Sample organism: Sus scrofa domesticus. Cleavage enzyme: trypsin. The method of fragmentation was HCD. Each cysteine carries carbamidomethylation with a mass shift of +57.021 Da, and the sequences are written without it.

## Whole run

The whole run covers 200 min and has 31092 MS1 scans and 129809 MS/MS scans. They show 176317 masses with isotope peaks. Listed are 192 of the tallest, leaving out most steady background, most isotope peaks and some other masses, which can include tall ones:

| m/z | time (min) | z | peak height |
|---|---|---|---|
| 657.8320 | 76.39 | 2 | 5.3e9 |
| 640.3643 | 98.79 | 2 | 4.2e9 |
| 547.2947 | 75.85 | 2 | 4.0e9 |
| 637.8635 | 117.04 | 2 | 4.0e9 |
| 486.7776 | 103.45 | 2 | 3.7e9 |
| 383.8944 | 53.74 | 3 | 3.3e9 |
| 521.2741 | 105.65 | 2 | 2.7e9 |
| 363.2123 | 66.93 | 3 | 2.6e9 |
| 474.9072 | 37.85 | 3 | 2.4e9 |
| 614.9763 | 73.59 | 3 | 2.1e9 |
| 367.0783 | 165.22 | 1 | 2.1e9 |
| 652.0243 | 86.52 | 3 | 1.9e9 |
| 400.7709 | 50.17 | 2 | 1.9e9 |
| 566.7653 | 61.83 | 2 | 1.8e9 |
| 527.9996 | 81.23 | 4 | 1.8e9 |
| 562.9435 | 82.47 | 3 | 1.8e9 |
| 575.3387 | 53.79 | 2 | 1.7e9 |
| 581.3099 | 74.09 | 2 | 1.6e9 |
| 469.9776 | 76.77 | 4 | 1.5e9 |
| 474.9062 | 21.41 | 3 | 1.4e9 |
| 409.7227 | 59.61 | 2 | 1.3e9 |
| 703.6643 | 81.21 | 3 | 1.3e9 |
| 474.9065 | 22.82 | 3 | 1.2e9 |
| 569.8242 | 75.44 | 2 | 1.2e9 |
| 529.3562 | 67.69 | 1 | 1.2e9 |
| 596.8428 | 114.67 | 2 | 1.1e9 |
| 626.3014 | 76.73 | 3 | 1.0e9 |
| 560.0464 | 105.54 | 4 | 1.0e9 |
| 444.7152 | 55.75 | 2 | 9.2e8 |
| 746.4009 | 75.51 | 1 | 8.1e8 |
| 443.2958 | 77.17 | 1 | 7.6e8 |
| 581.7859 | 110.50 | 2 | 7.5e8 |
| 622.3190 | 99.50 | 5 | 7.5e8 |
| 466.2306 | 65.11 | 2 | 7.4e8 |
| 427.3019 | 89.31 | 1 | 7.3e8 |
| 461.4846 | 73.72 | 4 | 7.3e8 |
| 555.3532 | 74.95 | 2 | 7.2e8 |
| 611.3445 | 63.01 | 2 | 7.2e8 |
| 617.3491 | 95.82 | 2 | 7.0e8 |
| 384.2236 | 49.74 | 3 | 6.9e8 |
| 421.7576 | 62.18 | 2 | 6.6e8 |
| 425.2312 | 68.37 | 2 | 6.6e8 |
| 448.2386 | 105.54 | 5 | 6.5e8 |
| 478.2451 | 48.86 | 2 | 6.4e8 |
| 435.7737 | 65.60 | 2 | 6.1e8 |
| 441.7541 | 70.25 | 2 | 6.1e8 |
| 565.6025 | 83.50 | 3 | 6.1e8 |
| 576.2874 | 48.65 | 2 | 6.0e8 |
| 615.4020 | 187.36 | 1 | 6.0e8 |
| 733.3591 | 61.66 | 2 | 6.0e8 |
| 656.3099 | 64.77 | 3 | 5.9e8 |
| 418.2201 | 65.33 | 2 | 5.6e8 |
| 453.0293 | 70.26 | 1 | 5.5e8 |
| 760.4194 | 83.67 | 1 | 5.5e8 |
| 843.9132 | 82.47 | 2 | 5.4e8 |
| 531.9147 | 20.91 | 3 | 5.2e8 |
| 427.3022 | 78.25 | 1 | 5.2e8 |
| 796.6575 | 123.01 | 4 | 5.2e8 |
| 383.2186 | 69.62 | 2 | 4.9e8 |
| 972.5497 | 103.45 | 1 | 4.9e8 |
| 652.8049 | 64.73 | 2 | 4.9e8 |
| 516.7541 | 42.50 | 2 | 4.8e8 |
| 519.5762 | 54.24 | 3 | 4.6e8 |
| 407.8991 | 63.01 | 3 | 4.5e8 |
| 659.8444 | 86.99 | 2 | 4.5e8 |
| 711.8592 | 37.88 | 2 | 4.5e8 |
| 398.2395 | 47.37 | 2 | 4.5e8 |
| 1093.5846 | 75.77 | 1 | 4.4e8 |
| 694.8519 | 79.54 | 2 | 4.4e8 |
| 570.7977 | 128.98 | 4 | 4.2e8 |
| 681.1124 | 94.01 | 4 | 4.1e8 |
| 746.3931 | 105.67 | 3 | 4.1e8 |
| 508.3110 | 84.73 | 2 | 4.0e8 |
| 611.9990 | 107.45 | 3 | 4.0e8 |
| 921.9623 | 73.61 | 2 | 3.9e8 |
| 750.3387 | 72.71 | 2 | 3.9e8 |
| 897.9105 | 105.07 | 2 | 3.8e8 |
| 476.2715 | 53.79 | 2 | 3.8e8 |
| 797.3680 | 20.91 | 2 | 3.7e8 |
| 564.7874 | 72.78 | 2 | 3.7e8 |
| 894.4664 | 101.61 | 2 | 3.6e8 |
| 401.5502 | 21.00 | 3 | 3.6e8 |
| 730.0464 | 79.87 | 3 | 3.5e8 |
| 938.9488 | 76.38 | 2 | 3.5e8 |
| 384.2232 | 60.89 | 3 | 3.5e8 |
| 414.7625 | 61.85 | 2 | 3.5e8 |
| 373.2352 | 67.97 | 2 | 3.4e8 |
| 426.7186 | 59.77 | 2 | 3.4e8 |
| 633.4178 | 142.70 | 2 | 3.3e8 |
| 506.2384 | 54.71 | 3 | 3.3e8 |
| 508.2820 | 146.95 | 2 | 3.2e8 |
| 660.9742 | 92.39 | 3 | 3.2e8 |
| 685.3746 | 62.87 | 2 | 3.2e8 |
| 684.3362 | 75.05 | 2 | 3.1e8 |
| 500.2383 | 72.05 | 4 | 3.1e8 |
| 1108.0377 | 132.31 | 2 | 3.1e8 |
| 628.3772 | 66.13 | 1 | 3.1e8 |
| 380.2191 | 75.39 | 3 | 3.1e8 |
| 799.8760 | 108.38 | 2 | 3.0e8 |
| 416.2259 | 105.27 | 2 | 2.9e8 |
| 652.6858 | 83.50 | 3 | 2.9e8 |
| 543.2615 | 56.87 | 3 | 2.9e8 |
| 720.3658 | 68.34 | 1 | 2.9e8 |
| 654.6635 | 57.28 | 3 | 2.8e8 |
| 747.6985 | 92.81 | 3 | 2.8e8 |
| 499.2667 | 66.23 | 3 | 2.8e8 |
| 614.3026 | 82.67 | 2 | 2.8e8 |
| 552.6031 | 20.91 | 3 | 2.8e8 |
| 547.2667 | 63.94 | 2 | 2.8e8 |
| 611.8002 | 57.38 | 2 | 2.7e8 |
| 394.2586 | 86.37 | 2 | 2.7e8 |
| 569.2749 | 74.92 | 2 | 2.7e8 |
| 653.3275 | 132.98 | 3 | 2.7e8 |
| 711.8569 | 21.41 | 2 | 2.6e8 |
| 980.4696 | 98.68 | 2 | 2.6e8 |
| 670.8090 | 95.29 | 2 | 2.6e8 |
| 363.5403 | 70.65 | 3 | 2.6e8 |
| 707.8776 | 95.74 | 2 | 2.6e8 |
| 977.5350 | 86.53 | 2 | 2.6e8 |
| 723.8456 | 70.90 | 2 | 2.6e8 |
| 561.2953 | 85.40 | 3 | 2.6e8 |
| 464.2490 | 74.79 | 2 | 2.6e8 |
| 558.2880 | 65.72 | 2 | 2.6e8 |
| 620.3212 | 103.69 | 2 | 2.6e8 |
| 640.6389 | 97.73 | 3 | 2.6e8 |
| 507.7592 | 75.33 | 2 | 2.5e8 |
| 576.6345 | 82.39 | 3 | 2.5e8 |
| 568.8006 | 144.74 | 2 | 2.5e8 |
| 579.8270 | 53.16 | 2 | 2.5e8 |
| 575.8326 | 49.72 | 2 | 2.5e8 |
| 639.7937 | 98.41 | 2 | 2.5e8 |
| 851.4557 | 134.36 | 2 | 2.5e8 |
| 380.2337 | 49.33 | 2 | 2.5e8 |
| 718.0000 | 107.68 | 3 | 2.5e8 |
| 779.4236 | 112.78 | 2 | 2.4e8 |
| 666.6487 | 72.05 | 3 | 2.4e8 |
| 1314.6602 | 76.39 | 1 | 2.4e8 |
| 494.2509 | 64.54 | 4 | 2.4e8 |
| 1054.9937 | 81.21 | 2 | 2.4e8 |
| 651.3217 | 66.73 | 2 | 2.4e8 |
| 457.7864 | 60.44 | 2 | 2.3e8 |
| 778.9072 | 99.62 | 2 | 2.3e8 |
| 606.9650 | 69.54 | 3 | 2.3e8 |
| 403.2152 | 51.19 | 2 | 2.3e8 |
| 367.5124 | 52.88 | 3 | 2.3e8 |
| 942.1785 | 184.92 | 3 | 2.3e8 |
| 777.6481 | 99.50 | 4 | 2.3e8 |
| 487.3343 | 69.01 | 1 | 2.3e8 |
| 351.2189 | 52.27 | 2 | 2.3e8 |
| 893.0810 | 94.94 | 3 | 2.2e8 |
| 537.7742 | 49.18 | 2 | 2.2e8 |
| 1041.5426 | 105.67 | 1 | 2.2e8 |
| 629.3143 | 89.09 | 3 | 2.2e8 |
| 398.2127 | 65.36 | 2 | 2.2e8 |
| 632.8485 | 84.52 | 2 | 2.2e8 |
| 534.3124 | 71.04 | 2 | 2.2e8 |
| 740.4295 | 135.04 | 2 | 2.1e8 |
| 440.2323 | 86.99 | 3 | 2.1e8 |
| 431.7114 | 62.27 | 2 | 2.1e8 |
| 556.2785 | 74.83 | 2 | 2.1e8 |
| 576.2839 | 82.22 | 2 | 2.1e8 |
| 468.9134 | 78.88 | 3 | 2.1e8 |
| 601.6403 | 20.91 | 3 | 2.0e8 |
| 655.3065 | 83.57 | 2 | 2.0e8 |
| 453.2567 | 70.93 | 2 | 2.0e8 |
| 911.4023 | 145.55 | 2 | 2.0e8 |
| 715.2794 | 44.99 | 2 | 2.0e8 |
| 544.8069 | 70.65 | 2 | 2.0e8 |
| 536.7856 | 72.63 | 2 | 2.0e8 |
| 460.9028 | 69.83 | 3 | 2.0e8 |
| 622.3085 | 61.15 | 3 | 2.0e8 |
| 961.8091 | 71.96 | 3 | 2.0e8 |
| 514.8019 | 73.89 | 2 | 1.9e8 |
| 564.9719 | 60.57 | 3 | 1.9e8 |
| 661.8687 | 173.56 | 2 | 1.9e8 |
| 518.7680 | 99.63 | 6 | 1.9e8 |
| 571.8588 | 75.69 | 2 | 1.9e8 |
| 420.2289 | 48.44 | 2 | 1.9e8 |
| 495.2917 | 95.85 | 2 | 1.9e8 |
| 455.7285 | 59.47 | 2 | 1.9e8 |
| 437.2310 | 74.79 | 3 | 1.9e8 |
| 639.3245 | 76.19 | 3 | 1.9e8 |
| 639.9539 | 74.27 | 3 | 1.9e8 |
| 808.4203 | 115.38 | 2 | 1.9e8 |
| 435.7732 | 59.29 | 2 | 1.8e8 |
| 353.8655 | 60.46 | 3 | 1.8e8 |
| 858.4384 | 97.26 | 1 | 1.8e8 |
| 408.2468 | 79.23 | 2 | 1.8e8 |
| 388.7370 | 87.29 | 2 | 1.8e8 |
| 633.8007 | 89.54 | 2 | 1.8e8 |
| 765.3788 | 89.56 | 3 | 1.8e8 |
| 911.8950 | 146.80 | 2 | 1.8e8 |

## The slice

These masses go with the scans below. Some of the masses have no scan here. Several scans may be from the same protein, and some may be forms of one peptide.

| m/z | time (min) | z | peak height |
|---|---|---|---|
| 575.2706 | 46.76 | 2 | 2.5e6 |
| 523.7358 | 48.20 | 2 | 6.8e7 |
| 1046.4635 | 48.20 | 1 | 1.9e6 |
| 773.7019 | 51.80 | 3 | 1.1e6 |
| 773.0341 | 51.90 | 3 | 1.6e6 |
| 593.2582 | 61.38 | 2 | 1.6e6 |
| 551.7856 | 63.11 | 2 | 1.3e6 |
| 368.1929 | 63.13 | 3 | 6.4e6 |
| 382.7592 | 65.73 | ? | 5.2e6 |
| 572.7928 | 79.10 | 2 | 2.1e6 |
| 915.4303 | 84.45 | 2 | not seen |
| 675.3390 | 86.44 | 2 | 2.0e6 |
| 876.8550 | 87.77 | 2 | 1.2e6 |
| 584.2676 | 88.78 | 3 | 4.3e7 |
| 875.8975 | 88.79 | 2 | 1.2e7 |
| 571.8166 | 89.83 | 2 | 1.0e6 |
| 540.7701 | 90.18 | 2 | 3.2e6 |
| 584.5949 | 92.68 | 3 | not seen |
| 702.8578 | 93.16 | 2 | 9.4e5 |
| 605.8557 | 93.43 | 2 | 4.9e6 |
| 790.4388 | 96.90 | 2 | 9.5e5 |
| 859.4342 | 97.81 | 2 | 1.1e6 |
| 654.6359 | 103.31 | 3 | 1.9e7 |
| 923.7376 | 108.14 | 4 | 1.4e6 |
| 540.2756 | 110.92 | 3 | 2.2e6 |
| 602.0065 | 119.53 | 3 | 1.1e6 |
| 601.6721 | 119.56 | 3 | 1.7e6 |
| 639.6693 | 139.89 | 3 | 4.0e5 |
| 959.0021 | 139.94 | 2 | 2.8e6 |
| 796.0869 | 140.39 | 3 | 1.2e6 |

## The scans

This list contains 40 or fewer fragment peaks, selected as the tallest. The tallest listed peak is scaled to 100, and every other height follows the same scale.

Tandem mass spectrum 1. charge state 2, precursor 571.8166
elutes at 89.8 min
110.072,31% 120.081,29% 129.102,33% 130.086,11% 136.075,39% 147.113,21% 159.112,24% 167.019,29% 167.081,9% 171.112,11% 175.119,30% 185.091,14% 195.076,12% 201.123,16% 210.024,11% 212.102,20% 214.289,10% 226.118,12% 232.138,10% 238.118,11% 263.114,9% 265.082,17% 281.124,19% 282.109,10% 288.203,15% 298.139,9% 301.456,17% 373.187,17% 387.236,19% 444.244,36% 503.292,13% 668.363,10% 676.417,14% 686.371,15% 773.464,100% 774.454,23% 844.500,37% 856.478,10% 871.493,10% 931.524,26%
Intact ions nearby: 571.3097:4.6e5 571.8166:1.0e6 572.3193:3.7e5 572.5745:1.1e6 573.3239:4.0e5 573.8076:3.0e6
Peak annotations: y1 (175.12); y2 (288.20); y5 (676.42); y6 (773.46); y6++ (387.24); y7 (844.50); y8 (931.52); b2 (212.10); b2-NH3 (195.08); b3-H2O (281.12); b3-NH3 (282.11); PS-H2O internal (167.08); PS internal (185.09); PFQ internal (373.19); Imm-F (120.08)
Candidate: NPSAPFQIIR
Confidence: 99%
From: N-acetyltaurine hydrolase (A0A4X1U9T2)

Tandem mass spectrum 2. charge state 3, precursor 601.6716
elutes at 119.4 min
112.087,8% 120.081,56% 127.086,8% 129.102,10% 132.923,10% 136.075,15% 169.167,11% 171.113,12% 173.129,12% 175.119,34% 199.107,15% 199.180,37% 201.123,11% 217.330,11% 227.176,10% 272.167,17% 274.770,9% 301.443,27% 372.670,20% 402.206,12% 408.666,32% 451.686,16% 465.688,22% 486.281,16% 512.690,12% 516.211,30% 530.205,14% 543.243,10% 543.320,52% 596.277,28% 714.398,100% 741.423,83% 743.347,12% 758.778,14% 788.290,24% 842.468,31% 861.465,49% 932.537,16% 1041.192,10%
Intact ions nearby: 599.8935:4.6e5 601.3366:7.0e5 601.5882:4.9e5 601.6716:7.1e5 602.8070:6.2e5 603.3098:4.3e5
Peak annotations: y1 (175.12); y5 (543.32); y5++ (272.17); y7 (741.42); y8 (842.47); b4 (486.28); b6 (714.40); b7 (861.47); b2-NH3++ (120.08); LG internal (171.11); VT-CO internal (173.13); TP internal (199.11); VT internal (201.12); Imm-R-NH3 (112.09)
Candidate: RVMVLDFVTPTPLGTR at M+1
Confidence: 90%
From: Thioredoxin reductase 1, cytoplasmic (TXNRD1, Q9MYY8)

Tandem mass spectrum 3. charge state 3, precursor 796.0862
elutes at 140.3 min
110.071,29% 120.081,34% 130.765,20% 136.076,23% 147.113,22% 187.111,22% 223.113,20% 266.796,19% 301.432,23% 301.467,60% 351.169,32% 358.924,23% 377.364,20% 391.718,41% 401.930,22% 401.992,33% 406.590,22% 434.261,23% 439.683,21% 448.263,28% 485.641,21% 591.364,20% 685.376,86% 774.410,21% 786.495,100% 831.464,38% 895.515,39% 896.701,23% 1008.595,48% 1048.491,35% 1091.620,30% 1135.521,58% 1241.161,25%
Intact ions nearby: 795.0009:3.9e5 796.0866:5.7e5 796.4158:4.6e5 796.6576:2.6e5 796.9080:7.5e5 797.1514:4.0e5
Peak annotations: y8 (1048.49); y9 (1135.52); b6 (685.38); b7++ (391.72); b8 (895.52); b8++ (448.26); b9 (1008.60); Imm-F (120.08)
Candidate: RPAFVNPLILESPEEEELFR at M+1
Confidence: 90%
From: Acyl-CoA thioesterase 9 (ACOT9, A0A8W4FG64)

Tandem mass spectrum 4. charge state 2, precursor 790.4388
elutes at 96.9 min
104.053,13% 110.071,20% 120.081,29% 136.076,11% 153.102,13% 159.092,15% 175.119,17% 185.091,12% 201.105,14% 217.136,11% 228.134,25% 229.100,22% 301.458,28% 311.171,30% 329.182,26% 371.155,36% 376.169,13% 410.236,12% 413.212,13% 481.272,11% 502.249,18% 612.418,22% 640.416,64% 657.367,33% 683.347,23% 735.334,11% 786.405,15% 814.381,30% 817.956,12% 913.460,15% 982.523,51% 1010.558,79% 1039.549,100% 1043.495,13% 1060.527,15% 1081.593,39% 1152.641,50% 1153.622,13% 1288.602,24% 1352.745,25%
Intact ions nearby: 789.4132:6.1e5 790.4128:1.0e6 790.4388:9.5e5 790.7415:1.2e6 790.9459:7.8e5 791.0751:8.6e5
Peak annotations: y1 (175.12); y6 (657.37); y7 (786.41); y9 (982.52); y10 (1039.55); y11 (1152.64); y13 (1352.75); b2 (228.13); b3 (329.18); b3-H2O (311.17); b4-H2O (410.24)
Candidate: VQTVLGPVEPSQLGR
Confidence: 90%
From: N-acetyltaurine hydrolase (A0A4X1U9T2)

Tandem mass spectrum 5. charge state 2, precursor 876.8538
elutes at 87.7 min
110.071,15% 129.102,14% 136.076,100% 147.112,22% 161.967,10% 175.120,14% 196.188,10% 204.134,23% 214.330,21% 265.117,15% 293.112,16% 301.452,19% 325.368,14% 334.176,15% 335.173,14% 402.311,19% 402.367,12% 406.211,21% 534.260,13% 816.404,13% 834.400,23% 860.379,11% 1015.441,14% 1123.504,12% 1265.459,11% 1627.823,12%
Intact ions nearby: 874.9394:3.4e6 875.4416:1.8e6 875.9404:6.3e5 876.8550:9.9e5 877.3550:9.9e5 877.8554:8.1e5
Peak annotations: y1 (147.11); y2 (204.13); y3 (335.17); y4 (406.21); y9 (1015.44); b3 (334.18); y1-H2O (129.10); YE-CO internal (265.12); YE internal (293.11); Imm-Y (136.08)
Candidate: GLYEDCSSCFQAMGK
Confidence: 99%
From: Cytokine-like nuclear factor N-PAC (GLYR1, A0A0B8RSW3)

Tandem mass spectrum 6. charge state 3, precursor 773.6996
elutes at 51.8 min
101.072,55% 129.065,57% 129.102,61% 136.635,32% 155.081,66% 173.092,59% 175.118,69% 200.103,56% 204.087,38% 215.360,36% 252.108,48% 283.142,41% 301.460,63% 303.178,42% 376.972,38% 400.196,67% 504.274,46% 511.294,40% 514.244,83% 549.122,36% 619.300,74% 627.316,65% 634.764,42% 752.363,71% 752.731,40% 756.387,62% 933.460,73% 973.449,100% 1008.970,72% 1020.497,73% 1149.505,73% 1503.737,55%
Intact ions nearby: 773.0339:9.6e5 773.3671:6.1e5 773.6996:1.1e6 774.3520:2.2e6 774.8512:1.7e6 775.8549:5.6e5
Peak annotations: y1 (175.12); y4 (504.27); y5 (619.30); y9 (933.46); y10 (1020.50); y14 (1503.74); y14++ (752.36); y18++ (973.45); y19++ (1008.97); b2 (129.07); b3 (200.10); b4-H2O (283.14); a2 (101.07); AT-H2O internal (155.08); AT internal (173.09)
Candidate: GAATAGQQEPEKESGGSIDEVTR at M+2
Confidence: 90%
From: Methionine aminopeptidase 2 (METAP2, A0A8D1B1C5)

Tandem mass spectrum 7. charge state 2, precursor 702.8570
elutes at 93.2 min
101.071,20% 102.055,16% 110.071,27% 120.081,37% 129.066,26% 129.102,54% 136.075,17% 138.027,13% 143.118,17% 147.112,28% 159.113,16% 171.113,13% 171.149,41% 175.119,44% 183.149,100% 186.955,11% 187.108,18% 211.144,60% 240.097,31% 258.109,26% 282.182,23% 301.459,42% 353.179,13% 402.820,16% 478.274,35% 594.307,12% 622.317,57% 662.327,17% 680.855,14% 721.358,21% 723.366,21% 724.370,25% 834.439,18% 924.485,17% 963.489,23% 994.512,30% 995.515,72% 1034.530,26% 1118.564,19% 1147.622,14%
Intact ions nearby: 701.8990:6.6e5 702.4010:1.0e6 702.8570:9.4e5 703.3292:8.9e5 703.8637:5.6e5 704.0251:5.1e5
Peak annotations: y1 (175.12); y4 (478.27); y6 (721.36); y7 (834.44); y8 (963.49); y9 (1034.53); y10 (1147.62); b2 (258.11); b2-H2O (240.10); b3-H2O (353.18); a1 (102.06); Imm-Q (101.07); Imm-F (120.08)
Candidate: EQLAELQN[+0.9840]GFVR
Confidence: 98%
From: Golgin A2 (GOLGA2, A0A0B8S078)

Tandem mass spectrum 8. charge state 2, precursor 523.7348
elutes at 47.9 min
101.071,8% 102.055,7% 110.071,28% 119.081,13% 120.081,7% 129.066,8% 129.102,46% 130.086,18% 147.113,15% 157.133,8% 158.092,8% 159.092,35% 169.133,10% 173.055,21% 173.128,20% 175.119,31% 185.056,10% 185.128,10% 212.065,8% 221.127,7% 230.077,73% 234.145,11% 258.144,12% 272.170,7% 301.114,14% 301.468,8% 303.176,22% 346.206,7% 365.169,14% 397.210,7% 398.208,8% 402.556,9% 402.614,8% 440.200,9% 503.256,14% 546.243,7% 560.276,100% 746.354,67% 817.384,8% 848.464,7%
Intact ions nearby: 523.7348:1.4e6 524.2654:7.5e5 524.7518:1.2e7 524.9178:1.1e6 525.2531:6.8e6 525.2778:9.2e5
Peak annotations: y1 (175.12); y2 (303.18); y4 (503.26); y5 (560.28); y6 (746.35); b2 (173.06); b3 (230.08); b4 (301.11); y1-NH3 (158.09); y6-NH3++ (365.17); b3-H2O (212.07); GA internal (129.07); Imm-Q (101.07); Imm-E (102.06); Imm-W (159.09)
Candidate: DGGAWGAEQR
Confidence: 99%
From: Galectin-1 (LGALS1, Q49I35)

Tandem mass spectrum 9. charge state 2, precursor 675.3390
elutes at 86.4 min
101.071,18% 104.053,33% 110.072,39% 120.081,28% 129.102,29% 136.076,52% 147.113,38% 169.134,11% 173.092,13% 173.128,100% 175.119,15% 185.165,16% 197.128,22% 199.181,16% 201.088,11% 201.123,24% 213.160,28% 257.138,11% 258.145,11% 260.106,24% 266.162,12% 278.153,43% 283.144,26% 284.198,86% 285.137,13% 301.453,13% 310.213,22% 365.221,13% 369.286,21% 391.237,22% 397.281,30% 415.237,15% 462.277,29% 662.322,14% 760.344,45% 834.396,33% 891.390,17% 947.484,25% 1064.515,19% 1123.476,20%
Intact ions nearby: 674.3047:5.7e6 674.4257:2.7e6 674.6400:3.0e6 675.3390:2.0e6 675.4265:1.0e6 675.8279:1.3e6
Peak annotations: y1 (147.11); y7 (834.40); y8 (947.48); y1-H2O (129.10); y2-NH3 (258.15); y6-NH3 (760.34); Imm-Q (101.07); Imm-M (104.05)
Candidate: AAMQLGMEELQK at M+1
Confidence: 70%
From: Golgin A2 (GOLGA2, A0A0B8S078), if the peptide is right

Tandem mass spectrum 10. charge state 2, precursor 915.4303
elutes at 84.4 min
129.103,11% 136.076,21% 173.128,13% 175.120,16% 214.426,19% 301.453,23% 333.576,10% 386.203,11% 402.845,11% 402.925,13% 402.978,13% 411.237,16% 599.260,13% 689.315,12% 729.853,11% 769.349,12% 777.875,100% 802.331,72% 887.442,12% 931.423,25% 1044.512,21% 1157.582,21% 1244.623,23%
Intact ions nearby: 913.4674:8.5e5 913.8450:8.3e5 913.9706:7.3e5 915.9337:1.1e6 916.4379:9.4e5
Peak annotations: y1 (175.12); y5 (689.32); y7 (931.42); y8 (1044.51); y9 (1157.58); y10 (1244.62); b7-NH3 (769.35)
Candidate: DNENLSLLNQEQEQR
Confidence: 90%
From: Golgin A2 (GOLGA2, A0A0B8S078)

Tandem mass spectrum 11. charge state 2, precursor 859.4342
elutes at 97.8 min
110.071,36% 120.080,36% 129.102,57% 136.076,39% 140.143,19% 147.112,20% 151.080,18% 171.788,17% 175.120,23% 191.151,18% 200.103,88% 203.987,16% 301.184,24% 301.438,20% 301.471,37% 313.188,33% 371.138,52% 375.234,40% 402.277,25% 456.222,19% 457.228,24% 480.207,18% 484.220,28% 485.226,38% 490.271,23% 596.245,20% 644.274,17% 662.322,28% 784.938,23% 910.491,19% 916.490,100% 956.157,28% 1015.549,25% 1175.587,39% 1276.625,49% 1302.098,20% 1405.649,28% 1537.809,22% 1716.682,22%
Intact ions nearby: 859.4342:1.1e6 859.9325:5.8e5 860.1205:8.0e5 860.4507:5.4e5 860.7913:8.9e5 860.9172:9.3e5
Peak annotations: y1 (175.12); y3 (375.23); y4 (490.27); y8 (916.49); y9 (1015.55); y10 (1175.59); y11 (1276.63); y12 (1405.65); b2 (200.10); b3 (313.19)
Candidate: AQLETCVGQLQDSLR
Confidence: 99%
From: Golgin A2 (GOLGA2, A0A0B8S078)

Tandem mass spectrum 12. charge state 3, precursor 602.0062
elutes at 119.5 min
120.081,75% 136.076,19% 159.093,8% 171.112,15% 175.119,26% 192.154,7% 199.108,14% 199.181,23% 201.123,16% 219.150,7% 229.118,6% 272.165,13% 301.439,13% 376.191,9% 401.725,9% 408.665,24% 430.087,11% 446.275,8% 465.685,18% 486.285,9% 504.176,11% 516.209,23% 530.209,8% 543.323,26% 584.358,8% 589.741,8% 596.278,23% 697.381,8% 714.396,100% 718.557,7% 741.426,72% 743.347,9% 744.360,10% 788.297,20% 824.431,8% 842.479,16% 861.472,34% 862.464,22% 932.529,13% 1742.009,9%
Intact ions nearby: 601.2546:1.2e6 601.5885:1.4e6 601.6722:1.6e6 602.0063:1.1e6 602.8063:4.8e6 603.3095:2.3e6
Peak annotations: y1 (175.12); y4 (446.28); y5 (543.32); y5++ (272.17); y7 (741.43); y8 (842.48); b4 (486.29); b6 (714.40); b7 (861.47); b2-NH3++ (120.08); b6-NH3 (697.38); LG internal (171.11); TP internal (199.11); VT internal (201.12); LD internal (229.12)
Candidate: RVMVLDFVTPTPLGTR at M+2
Confidence: 99%
From: Thioredoxin reductase 1, cytoplasmic (TXNRD1, Q9MYY8)

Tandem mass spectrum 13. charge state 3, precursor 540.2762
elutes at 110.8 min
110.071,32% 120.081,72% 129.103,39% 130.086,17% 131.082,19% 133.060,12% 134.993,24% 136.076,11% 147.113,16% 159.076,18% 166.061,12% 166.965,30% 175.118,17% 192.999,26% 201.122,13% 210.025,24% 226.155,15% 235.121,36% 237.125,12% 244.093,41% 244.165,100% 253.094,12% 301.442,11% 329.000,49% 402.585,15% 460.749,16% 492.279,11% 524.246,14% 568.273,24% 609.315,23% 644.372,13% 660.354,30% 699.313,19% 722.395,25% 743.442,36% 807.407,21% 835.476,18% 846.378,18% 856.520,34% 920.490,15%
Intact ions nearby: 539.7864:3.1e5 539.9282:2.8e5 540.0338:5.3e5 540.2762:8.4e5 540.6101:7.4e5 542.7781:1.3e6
Peak annotations: y1 (147.11); y2 (244.17); y6 (660.35); b5 (568.27); b6 (699.31); b7 (846.38); y1-H2O (129.10); y1-NH3 (130.09); y2-H2O (226.16); Imm-H (110.07); Imm-F (120.08)
Candidate: TTIHDMFLSTLDPK
Confidence: 90%
From: Acyl-CoA thioesterase 9 (ACOT9, A0A8W4FG64)

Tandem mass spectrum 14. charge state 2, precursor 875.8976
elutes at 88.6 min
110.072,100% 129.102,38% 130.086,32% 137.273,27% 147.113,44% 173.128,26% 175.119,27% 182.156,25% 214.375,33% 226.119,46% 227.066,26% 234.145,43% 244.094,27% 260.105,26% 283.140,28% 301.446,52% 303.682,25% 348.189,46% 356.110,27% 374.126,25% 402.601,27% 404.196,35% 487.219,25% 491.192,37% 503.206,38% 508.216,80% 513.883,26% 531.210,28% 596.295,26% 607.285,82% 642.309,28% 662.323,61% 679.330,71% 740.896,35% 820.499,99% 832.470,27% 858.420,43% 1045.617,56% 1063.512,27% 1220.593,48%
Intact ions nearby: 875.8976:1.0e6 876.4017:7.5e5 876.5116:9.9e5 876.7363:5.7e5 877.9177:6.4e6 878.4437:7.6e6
Peak annotations: y1 (147.11); y2 (234.15); y3 (348.19); y4 (508.22); y5 (607.29); y11 (1220.59); y12++ (679.33); y1-H2O (129.10); y1-NH3 (130.09); y4-NH3 (491.19); Imm-H (110.07)
Candidate: FDMHGDINTIVCNSK
Confidence: 99%
From: Galectin-1 (LGALS1, Q49I35)

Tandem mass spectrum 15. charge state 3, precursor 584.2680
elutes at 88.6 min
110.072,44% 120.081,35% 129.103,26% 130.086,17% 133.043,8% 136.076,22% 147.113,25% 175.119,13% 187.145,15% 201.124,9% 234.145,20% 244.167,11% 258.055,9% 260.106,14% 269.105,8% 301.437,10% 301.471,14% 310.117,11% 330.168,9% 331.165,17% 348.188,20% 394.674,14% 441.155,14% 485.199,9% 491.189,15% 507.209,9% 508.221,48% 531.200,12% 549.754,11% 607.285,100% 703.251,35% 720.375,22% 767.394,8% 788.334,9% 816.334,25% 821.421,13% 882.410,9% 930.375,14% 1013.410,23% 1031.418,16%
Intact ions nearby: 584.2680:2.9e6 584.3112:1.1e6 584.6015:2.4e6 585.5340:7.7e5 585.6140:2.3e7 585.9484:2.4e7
Same neutral mass as scan 14, at another charge and at about the same time. The peaks in common include that scan's y1, y2, y3, y4 and y5.
Peak annotations: y1 (147.11); y2 (234.15); y3 (348.19); y4 (508.22); y5 (607.29); y6 (720.38); y7 (821.42); b4 (531.20); b6 (703.25); b7 (816.33); b8 (930.38); b9 (1031.42); y1-H2O (129.10); y1-NH3 (130.09); y3-NH3 (331.17); y4-NH3 (491.19); b9-H2O (1013.41); b9-H2O++ (507.21); VC internal (260.11); MH internal (269.11); HGD internal (310.12); DMHG internal (441.16); Imm-H (110.07); Imm-F (120.08); Imm-C(cam) (133.04)
Candidate: FDMHGDINTIVCNSK
Confidence: 99%
From: Galectin-1 (LGALS1, Q49I35)

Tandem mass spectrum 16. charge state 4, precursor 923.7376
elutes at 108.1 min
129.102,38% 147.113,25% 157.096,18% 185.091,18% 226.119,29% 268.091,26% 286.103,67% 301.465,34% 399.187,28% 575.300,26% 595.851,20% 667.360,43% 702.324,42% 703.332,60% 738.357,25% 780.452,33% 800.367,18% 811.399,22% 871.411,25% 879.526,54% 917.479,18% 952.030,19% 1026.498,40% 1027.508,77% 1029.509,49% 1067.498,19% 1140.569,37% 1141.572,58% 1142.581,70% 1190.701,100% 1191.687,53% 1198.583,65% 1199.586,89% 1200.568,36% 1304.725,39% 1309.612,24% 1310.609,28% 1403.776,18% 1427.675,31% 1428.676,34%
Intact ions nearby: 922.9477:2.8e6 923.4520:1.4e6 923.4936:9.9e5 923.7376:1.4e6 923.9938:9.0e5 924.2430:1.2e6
Peak annotations: y5 (667.36); y6 (780.45); y7 (879.53); y10 (1190.70); y10++ (595.85); y11 (1304.73); y17++ (952.03); b2 (157.10); b8 (800.37); b9 (871.41); a2 (129.10)
Candidate: VGTDPQTTAPVSKPSSAYPSTTIVNPTIVLLQHNR at M+2
Confidence: 85%
From: Sorbin and SH3 domain containing 1 (SORBS1, A0A8D0SML5)

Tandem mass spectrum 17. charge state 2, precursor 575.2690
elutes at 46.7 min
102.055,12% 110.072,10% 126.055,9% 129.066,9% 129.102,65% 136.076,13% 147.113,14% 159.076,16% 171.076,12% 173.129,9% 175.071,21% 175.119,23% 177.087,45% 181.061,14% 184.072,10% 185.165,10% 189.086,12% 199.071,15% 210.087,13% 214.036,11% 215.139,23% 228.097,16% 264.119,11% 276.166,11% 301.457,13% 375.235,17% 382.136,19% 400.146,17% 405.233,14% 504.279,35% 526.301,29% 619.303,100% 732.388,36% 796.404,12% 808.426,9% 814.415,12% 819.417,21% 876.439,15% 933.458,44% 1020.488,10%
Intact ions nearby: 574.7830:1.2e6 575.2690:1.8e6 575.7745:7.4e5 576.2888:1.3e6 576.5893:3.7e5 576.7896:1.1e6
Peak annotations: y1 (175.12); y2 (276.17); y3 (375.24); y4 (504.28); y5 (619.30); y6 (732.39); y7 (819.42); y8 (876.44); y9 (933.46); y10 (1020.49); b2-H2O (199.07); b5-H2O (400.15); a1 (102.06); a2 (189.09)
Candidate: ESGGSIDEVTR
Confidence: 90%
From: Methionine aminopeptidase 2 (METAP2, A0A8D1B1C5)

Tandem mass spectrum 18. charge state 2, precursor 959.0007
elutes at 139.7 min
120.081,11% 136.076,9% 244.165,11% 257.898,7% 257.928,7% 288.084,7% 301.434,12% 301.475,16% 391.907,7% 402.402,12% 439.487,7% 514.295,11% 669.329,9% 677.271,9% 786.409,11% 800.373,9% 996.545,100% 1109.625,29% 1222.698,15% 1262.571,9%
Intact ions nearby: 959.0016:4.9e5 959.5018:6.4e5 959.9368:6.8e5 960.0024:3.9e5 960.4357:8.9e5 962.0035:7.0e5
Peak annotations: y4 (514.30); y7 (786.41); y9 (996.55); y10 (1109.63); y11 (1222.70); b6-H2O (677.27); Imm-Y (136.08)
Candidate: DSYTEVLLPLGSQPELR
Confidence: 90%
From: Acyl-CoA thioesterase 9 (ACOT9, A0A8W4FG64)

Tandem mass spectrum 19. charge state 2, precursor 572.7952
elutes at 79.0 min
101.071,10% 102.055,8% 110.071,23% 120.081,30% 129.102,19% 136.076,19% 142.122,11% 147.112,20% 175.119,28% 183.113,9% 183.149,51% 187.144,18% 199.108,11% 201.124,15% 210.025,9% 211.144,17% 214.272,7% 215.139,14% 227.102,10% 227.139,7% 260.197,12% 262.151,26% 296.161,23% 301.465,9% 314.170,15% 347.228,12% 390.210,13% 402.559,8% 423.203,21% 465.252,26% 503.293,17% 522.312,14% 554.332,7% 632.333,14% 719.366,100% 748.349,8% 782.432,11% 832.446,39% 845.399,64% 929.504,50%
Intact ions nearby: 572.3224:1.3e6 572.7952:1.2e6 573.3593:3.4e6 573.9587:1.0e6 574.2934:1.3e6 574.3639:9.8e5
Peak annotations: y1 (175.12); y2 (262.15); y6 (748.35); y7 (845.40); y7++ (423.20); b2 (201.12); b2-H2O (183.11); Imm-E (102.06)
Candidate: LSVPEELDSR
Confidence: 99%
From: Golgin A2 (GOLGA2, A0A0B8S078)

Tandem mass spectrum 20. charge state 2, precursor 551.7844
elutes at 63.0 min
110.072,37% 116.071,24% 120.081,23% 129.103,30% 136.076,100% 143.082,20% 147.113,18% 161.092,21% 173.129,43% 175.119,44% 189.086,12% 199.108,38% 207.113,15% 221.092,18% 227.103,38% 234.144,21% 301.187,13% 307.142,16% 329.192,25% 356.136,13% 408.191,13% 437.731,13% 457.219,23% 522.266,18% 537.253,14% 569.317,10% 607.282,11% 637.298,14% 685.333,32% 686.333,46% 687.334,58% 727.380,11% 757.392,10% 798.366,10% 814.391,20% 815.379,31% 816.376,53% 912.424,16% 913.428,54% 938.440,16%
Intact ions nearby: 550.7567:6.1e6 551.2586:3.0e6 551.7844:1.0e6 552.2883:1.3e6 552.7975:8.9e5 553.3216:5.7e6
Peak annotations: y1 (175.12); y5 (569.32); y7 (727.38); y8++ (437.73); Imm-H (110.07); Imm-F (120.08)
Candidate: IDFGTHISGR
Confidence: 90%
From: Methionine aminopeptidase 2 (METAP2, A0A8D1B1C5)

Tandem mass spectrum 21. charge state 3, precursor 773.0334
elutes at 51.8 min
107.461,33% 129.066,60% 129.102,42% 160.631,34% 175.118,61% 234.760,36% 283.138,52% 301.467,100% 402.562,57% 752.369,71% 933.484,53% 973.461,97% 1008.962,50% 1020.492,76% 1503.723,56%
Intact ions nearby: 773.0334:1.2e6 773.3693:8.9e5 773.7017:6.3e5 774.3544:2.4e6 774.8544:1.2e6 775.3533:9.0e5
Peak annotations: y1 (175.12); y10 (1020.49); y14 (1503.72); y14++ (752.37); y18++ (973.46); y19++ (1008.96); b2 (129.07); b4-H2O (283.14)
Candidate: GAATAGQQEPEKESGGSIDEVTR
Confidence: 90%
From: Methionine aminopeptidase 2 (METAP2, A0A8D1B1C5)

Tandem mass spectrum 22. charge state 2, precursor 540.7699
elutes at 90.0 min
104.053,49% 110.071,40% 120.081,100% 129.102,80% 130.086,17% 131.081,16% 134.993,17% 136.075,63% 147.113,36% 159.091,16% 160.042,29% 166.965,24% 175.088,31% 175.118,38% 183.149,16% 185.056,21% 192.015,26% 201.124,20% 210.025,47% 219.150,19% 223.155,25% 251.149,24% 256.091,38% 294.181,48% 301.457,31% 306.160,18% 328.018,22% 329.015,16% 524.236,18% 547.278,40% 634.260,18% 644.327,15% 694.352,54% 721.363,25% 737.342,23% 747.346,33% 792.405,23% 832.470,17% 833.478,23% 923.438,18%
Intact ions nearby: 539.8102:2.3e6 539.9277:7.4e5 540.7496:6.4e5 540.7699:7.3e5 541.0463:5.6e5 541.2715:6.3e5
Peak annotations: y1 (147.11); y2 (294.18); y7 (721.36); y8 (792.41); y9 (923.44); y1-NH3 (130.09); a2 (129.10); Imm-M (104.05); Imm-F (120.08)
Candidate: GVMAGPMAAFK at M+1
Confidence: 99%
From: Cytokine-like nuclear factor N-PAC (GLYR1, A0A0B8RSW3)

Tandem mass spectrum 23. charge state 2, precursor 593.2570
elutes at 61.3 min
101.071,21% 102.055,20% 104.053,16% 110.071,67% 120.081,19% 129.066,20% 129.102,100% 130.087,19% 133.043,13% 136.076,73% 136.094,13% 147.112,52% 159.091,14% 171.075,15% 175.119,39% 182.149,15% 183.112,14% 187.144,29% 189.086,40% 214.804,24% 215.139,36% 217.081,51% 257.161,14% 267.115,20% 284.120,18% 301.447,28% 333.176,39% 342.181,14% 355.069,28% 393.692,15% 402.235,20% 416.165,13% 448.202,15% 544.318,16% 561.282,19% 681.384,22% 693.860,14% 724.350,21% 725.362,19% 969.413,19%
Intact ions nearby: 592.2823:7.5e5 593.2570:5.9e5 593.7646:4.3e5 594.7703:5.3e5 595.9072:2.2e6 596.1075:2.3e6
Peak annotations: y1 (147.11); y3 (333.18); y4 (448.20); y5 (561.28); y6 (724.35); b2 (217.08); y1-H2O (129.10); y1-NH3 (130.09); a2 (189.09); Imm-E (102.06); Imm-M (104.05); Imm-Y (136.08)
Candidate: SEMNYIDGEK
Confidence: 99%
From: Sorbin and SH3 domain containing 1 (SORBS1, A0A8D0SML5)

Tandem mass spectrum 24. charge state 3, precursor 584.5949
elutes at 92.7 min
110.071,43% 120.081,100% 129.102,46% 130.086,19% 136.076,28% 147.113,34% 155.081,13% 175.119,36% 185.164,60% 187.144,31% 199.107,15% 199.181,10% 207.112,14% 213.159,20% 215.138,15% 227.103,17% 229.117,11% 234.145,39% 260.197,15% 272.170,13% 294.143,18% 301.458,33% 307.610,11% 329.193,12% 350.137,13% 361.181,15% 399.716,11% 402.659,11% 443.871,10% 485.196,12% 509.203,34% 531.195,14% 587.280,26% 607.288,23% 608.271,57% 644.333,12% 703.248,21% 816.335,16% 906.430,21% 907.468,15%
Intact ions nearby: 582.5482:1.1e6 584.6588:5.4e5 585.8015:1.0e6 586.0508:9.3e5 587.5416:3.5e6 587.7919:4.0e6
Against scan 15, this peptide measures about 0.98 Da heavier. Shared peaks include scan 15's b6, b7, y1 and y2. Moved by the same mass: scan 15's y4 to 509.20, y5 to 608.27.
Peak annotations: y1 (147.11); y2 (234.15); y4 (509.20); y5 (608.27); y6++ (361.18); b6 (703.25); b7 (816.34); y1-H2O (129.10); y1-NH3 (130.09); IV-CO internal (185.16); TI-CO internal (187.14); IV internal (213.16); TI internal (215.14); DI internal (229.12); Imm-H (110.07); Imm-F (120.08)
Candidate: FDMHGDINTIVCN[+0.9840]SK
Confidence: 99%
From: Galectin-1 (LGALS1, Q49I35)

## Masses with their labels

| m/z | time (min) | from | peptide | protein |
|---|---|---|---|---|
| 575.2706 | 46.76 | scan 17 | ESGGSIDEVTR | METAP2 |
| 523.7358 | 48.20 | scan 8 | DGGAWGAEQR | LGALS1 |
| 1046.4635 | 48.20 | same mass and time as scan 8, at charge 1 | DGGAWGAEQR | LGALS1 |
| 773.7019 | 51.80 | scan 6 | GAATAGQQEPEKESGGSIDEVTR at M+2 | METAP2 |
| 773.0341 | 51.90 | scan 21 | GAATAGQQEPEKESGGSIDEVTR | METAP2 |
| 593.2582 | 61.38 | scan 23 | SEMNYIDGEK | SORBS1 |
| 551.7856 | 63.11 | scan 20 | IDFGTHISGR | METAP2 |
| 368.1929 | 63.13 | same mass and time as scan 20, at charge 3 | IDFGTHISGR | METAP2 |
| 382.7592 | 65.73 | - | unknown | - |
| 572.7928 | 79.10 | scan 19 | LSVPEELDSR | GOLGA2 |
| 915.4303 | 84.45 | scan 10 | DNENLSLLNQEQEQR | GOLGA2 |
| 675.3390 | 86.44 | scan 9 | AAMQLGMEELQK at M+1 (uncertain) | GOLGA2, if the peptide is right |
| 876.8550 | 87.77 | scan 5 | GLYEDCSSCFQAMGK | GLYR1 |
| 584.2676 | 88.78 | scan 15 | FDMHGDINTIVCNSK | LGALS1 |
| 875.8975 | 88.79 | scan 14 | FDMHGDINTIVCNSK | LGALS1 |
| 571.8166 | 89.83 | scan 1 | NPSAPFQIIR | N-acetyltaurine hydrolase (A0A4X1U9T2) |
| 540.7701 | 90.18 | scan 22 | GVMAGPMAAFK at M+1 | GLYR1 |
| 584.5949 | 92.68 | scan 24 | FDMHGDINTIVCN[+0.9840]SK | LGALS1 |
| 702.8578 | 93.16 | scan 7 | EQLAELQN[+0.9840]GFVR | GOLGA2 |
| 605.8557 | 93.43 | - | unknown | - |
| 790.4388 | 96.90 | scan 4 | VQTVLGPVEPSQLGR | N-acetyltaurine hydrolase (A0A4X1U9T2) |
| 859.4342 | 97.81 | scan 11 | AQLETCVGQLQDSLR | GOLGA2 |
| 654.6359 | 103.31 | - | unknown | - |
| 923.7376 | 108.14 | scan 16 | VGTDPQTTAPVSKPSSAYPSTTIVNPTIVLLQHNR at M+2 | SORBS1 |
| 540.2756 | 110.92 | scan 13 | TTIHDMFLSTLDPK | ACOT9 |
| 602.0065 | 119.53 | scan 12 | RVMVLDFVTPTPLGTR at M+2 | TXNRD1 |
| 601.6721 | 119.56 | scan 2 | RVMVLDFVTPTPLGTR at M+1 | TXNRD1 |
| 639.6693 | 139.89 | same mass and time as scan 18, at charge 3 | DSYTEVLLPLGSQPELR | ACOT9 |
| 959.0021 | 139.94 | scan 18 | DSYTEVLLPLGSQPELR | ACOT9 |
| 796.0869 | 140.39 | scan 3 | RPAFVNPLILESPEEEELFR at M+1 | ACOT9 |

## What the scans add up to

- Scans 1 and 4: 2 peptides of N-acetyltaurine hydrolase (A0A4X1U9T2). These scans cover residues 8-22 and 205-214 of its 349 residues.
- Scans 3, 13 and 18: 3 peptides of Acyl-CoA thioesterase 9 (ACOT9, A0A8W4FG64). These scans cover residues 104-120, 231-250 and 278-291 of its 451 residues.
- Scans 5 and 22: 2 peptides of Cytokine-like nuclear factor N-PAC (GLYR1, A0A0B8RSW3). These scans cover residues 191-201 and 402-416 of its 547 residues.
- Scans 6, 17, 20 and 21: 3 peptides of Methionine aminopeptidase 2 (METAP2, A0A8D1B1C5). These scans cover residues 47-69 and 228-237 of its 456 residues.
- Scans 7, 10, 11 and 19: 4 peptides of Golgin A2 (GOLGA2, A0A0B8S078). These scans cover residues 379-393, 489-503, 547-558 and 717-726 of its 1005 residues. Scan 9 may belong here too.
- Scans 8, 14, 15 and 24: 2 peptides of Galectin-1 (LGALS1, Q49I35). These scans cover residues 50-74 of its 135 residues.
- Scans 16 and 23: 2 peptides of Sorbin and SH3 domain containing 1 (SORBS1, A0A8D0SML5). These scans cover residues 273-307 and 470-479 of its 1766 residues.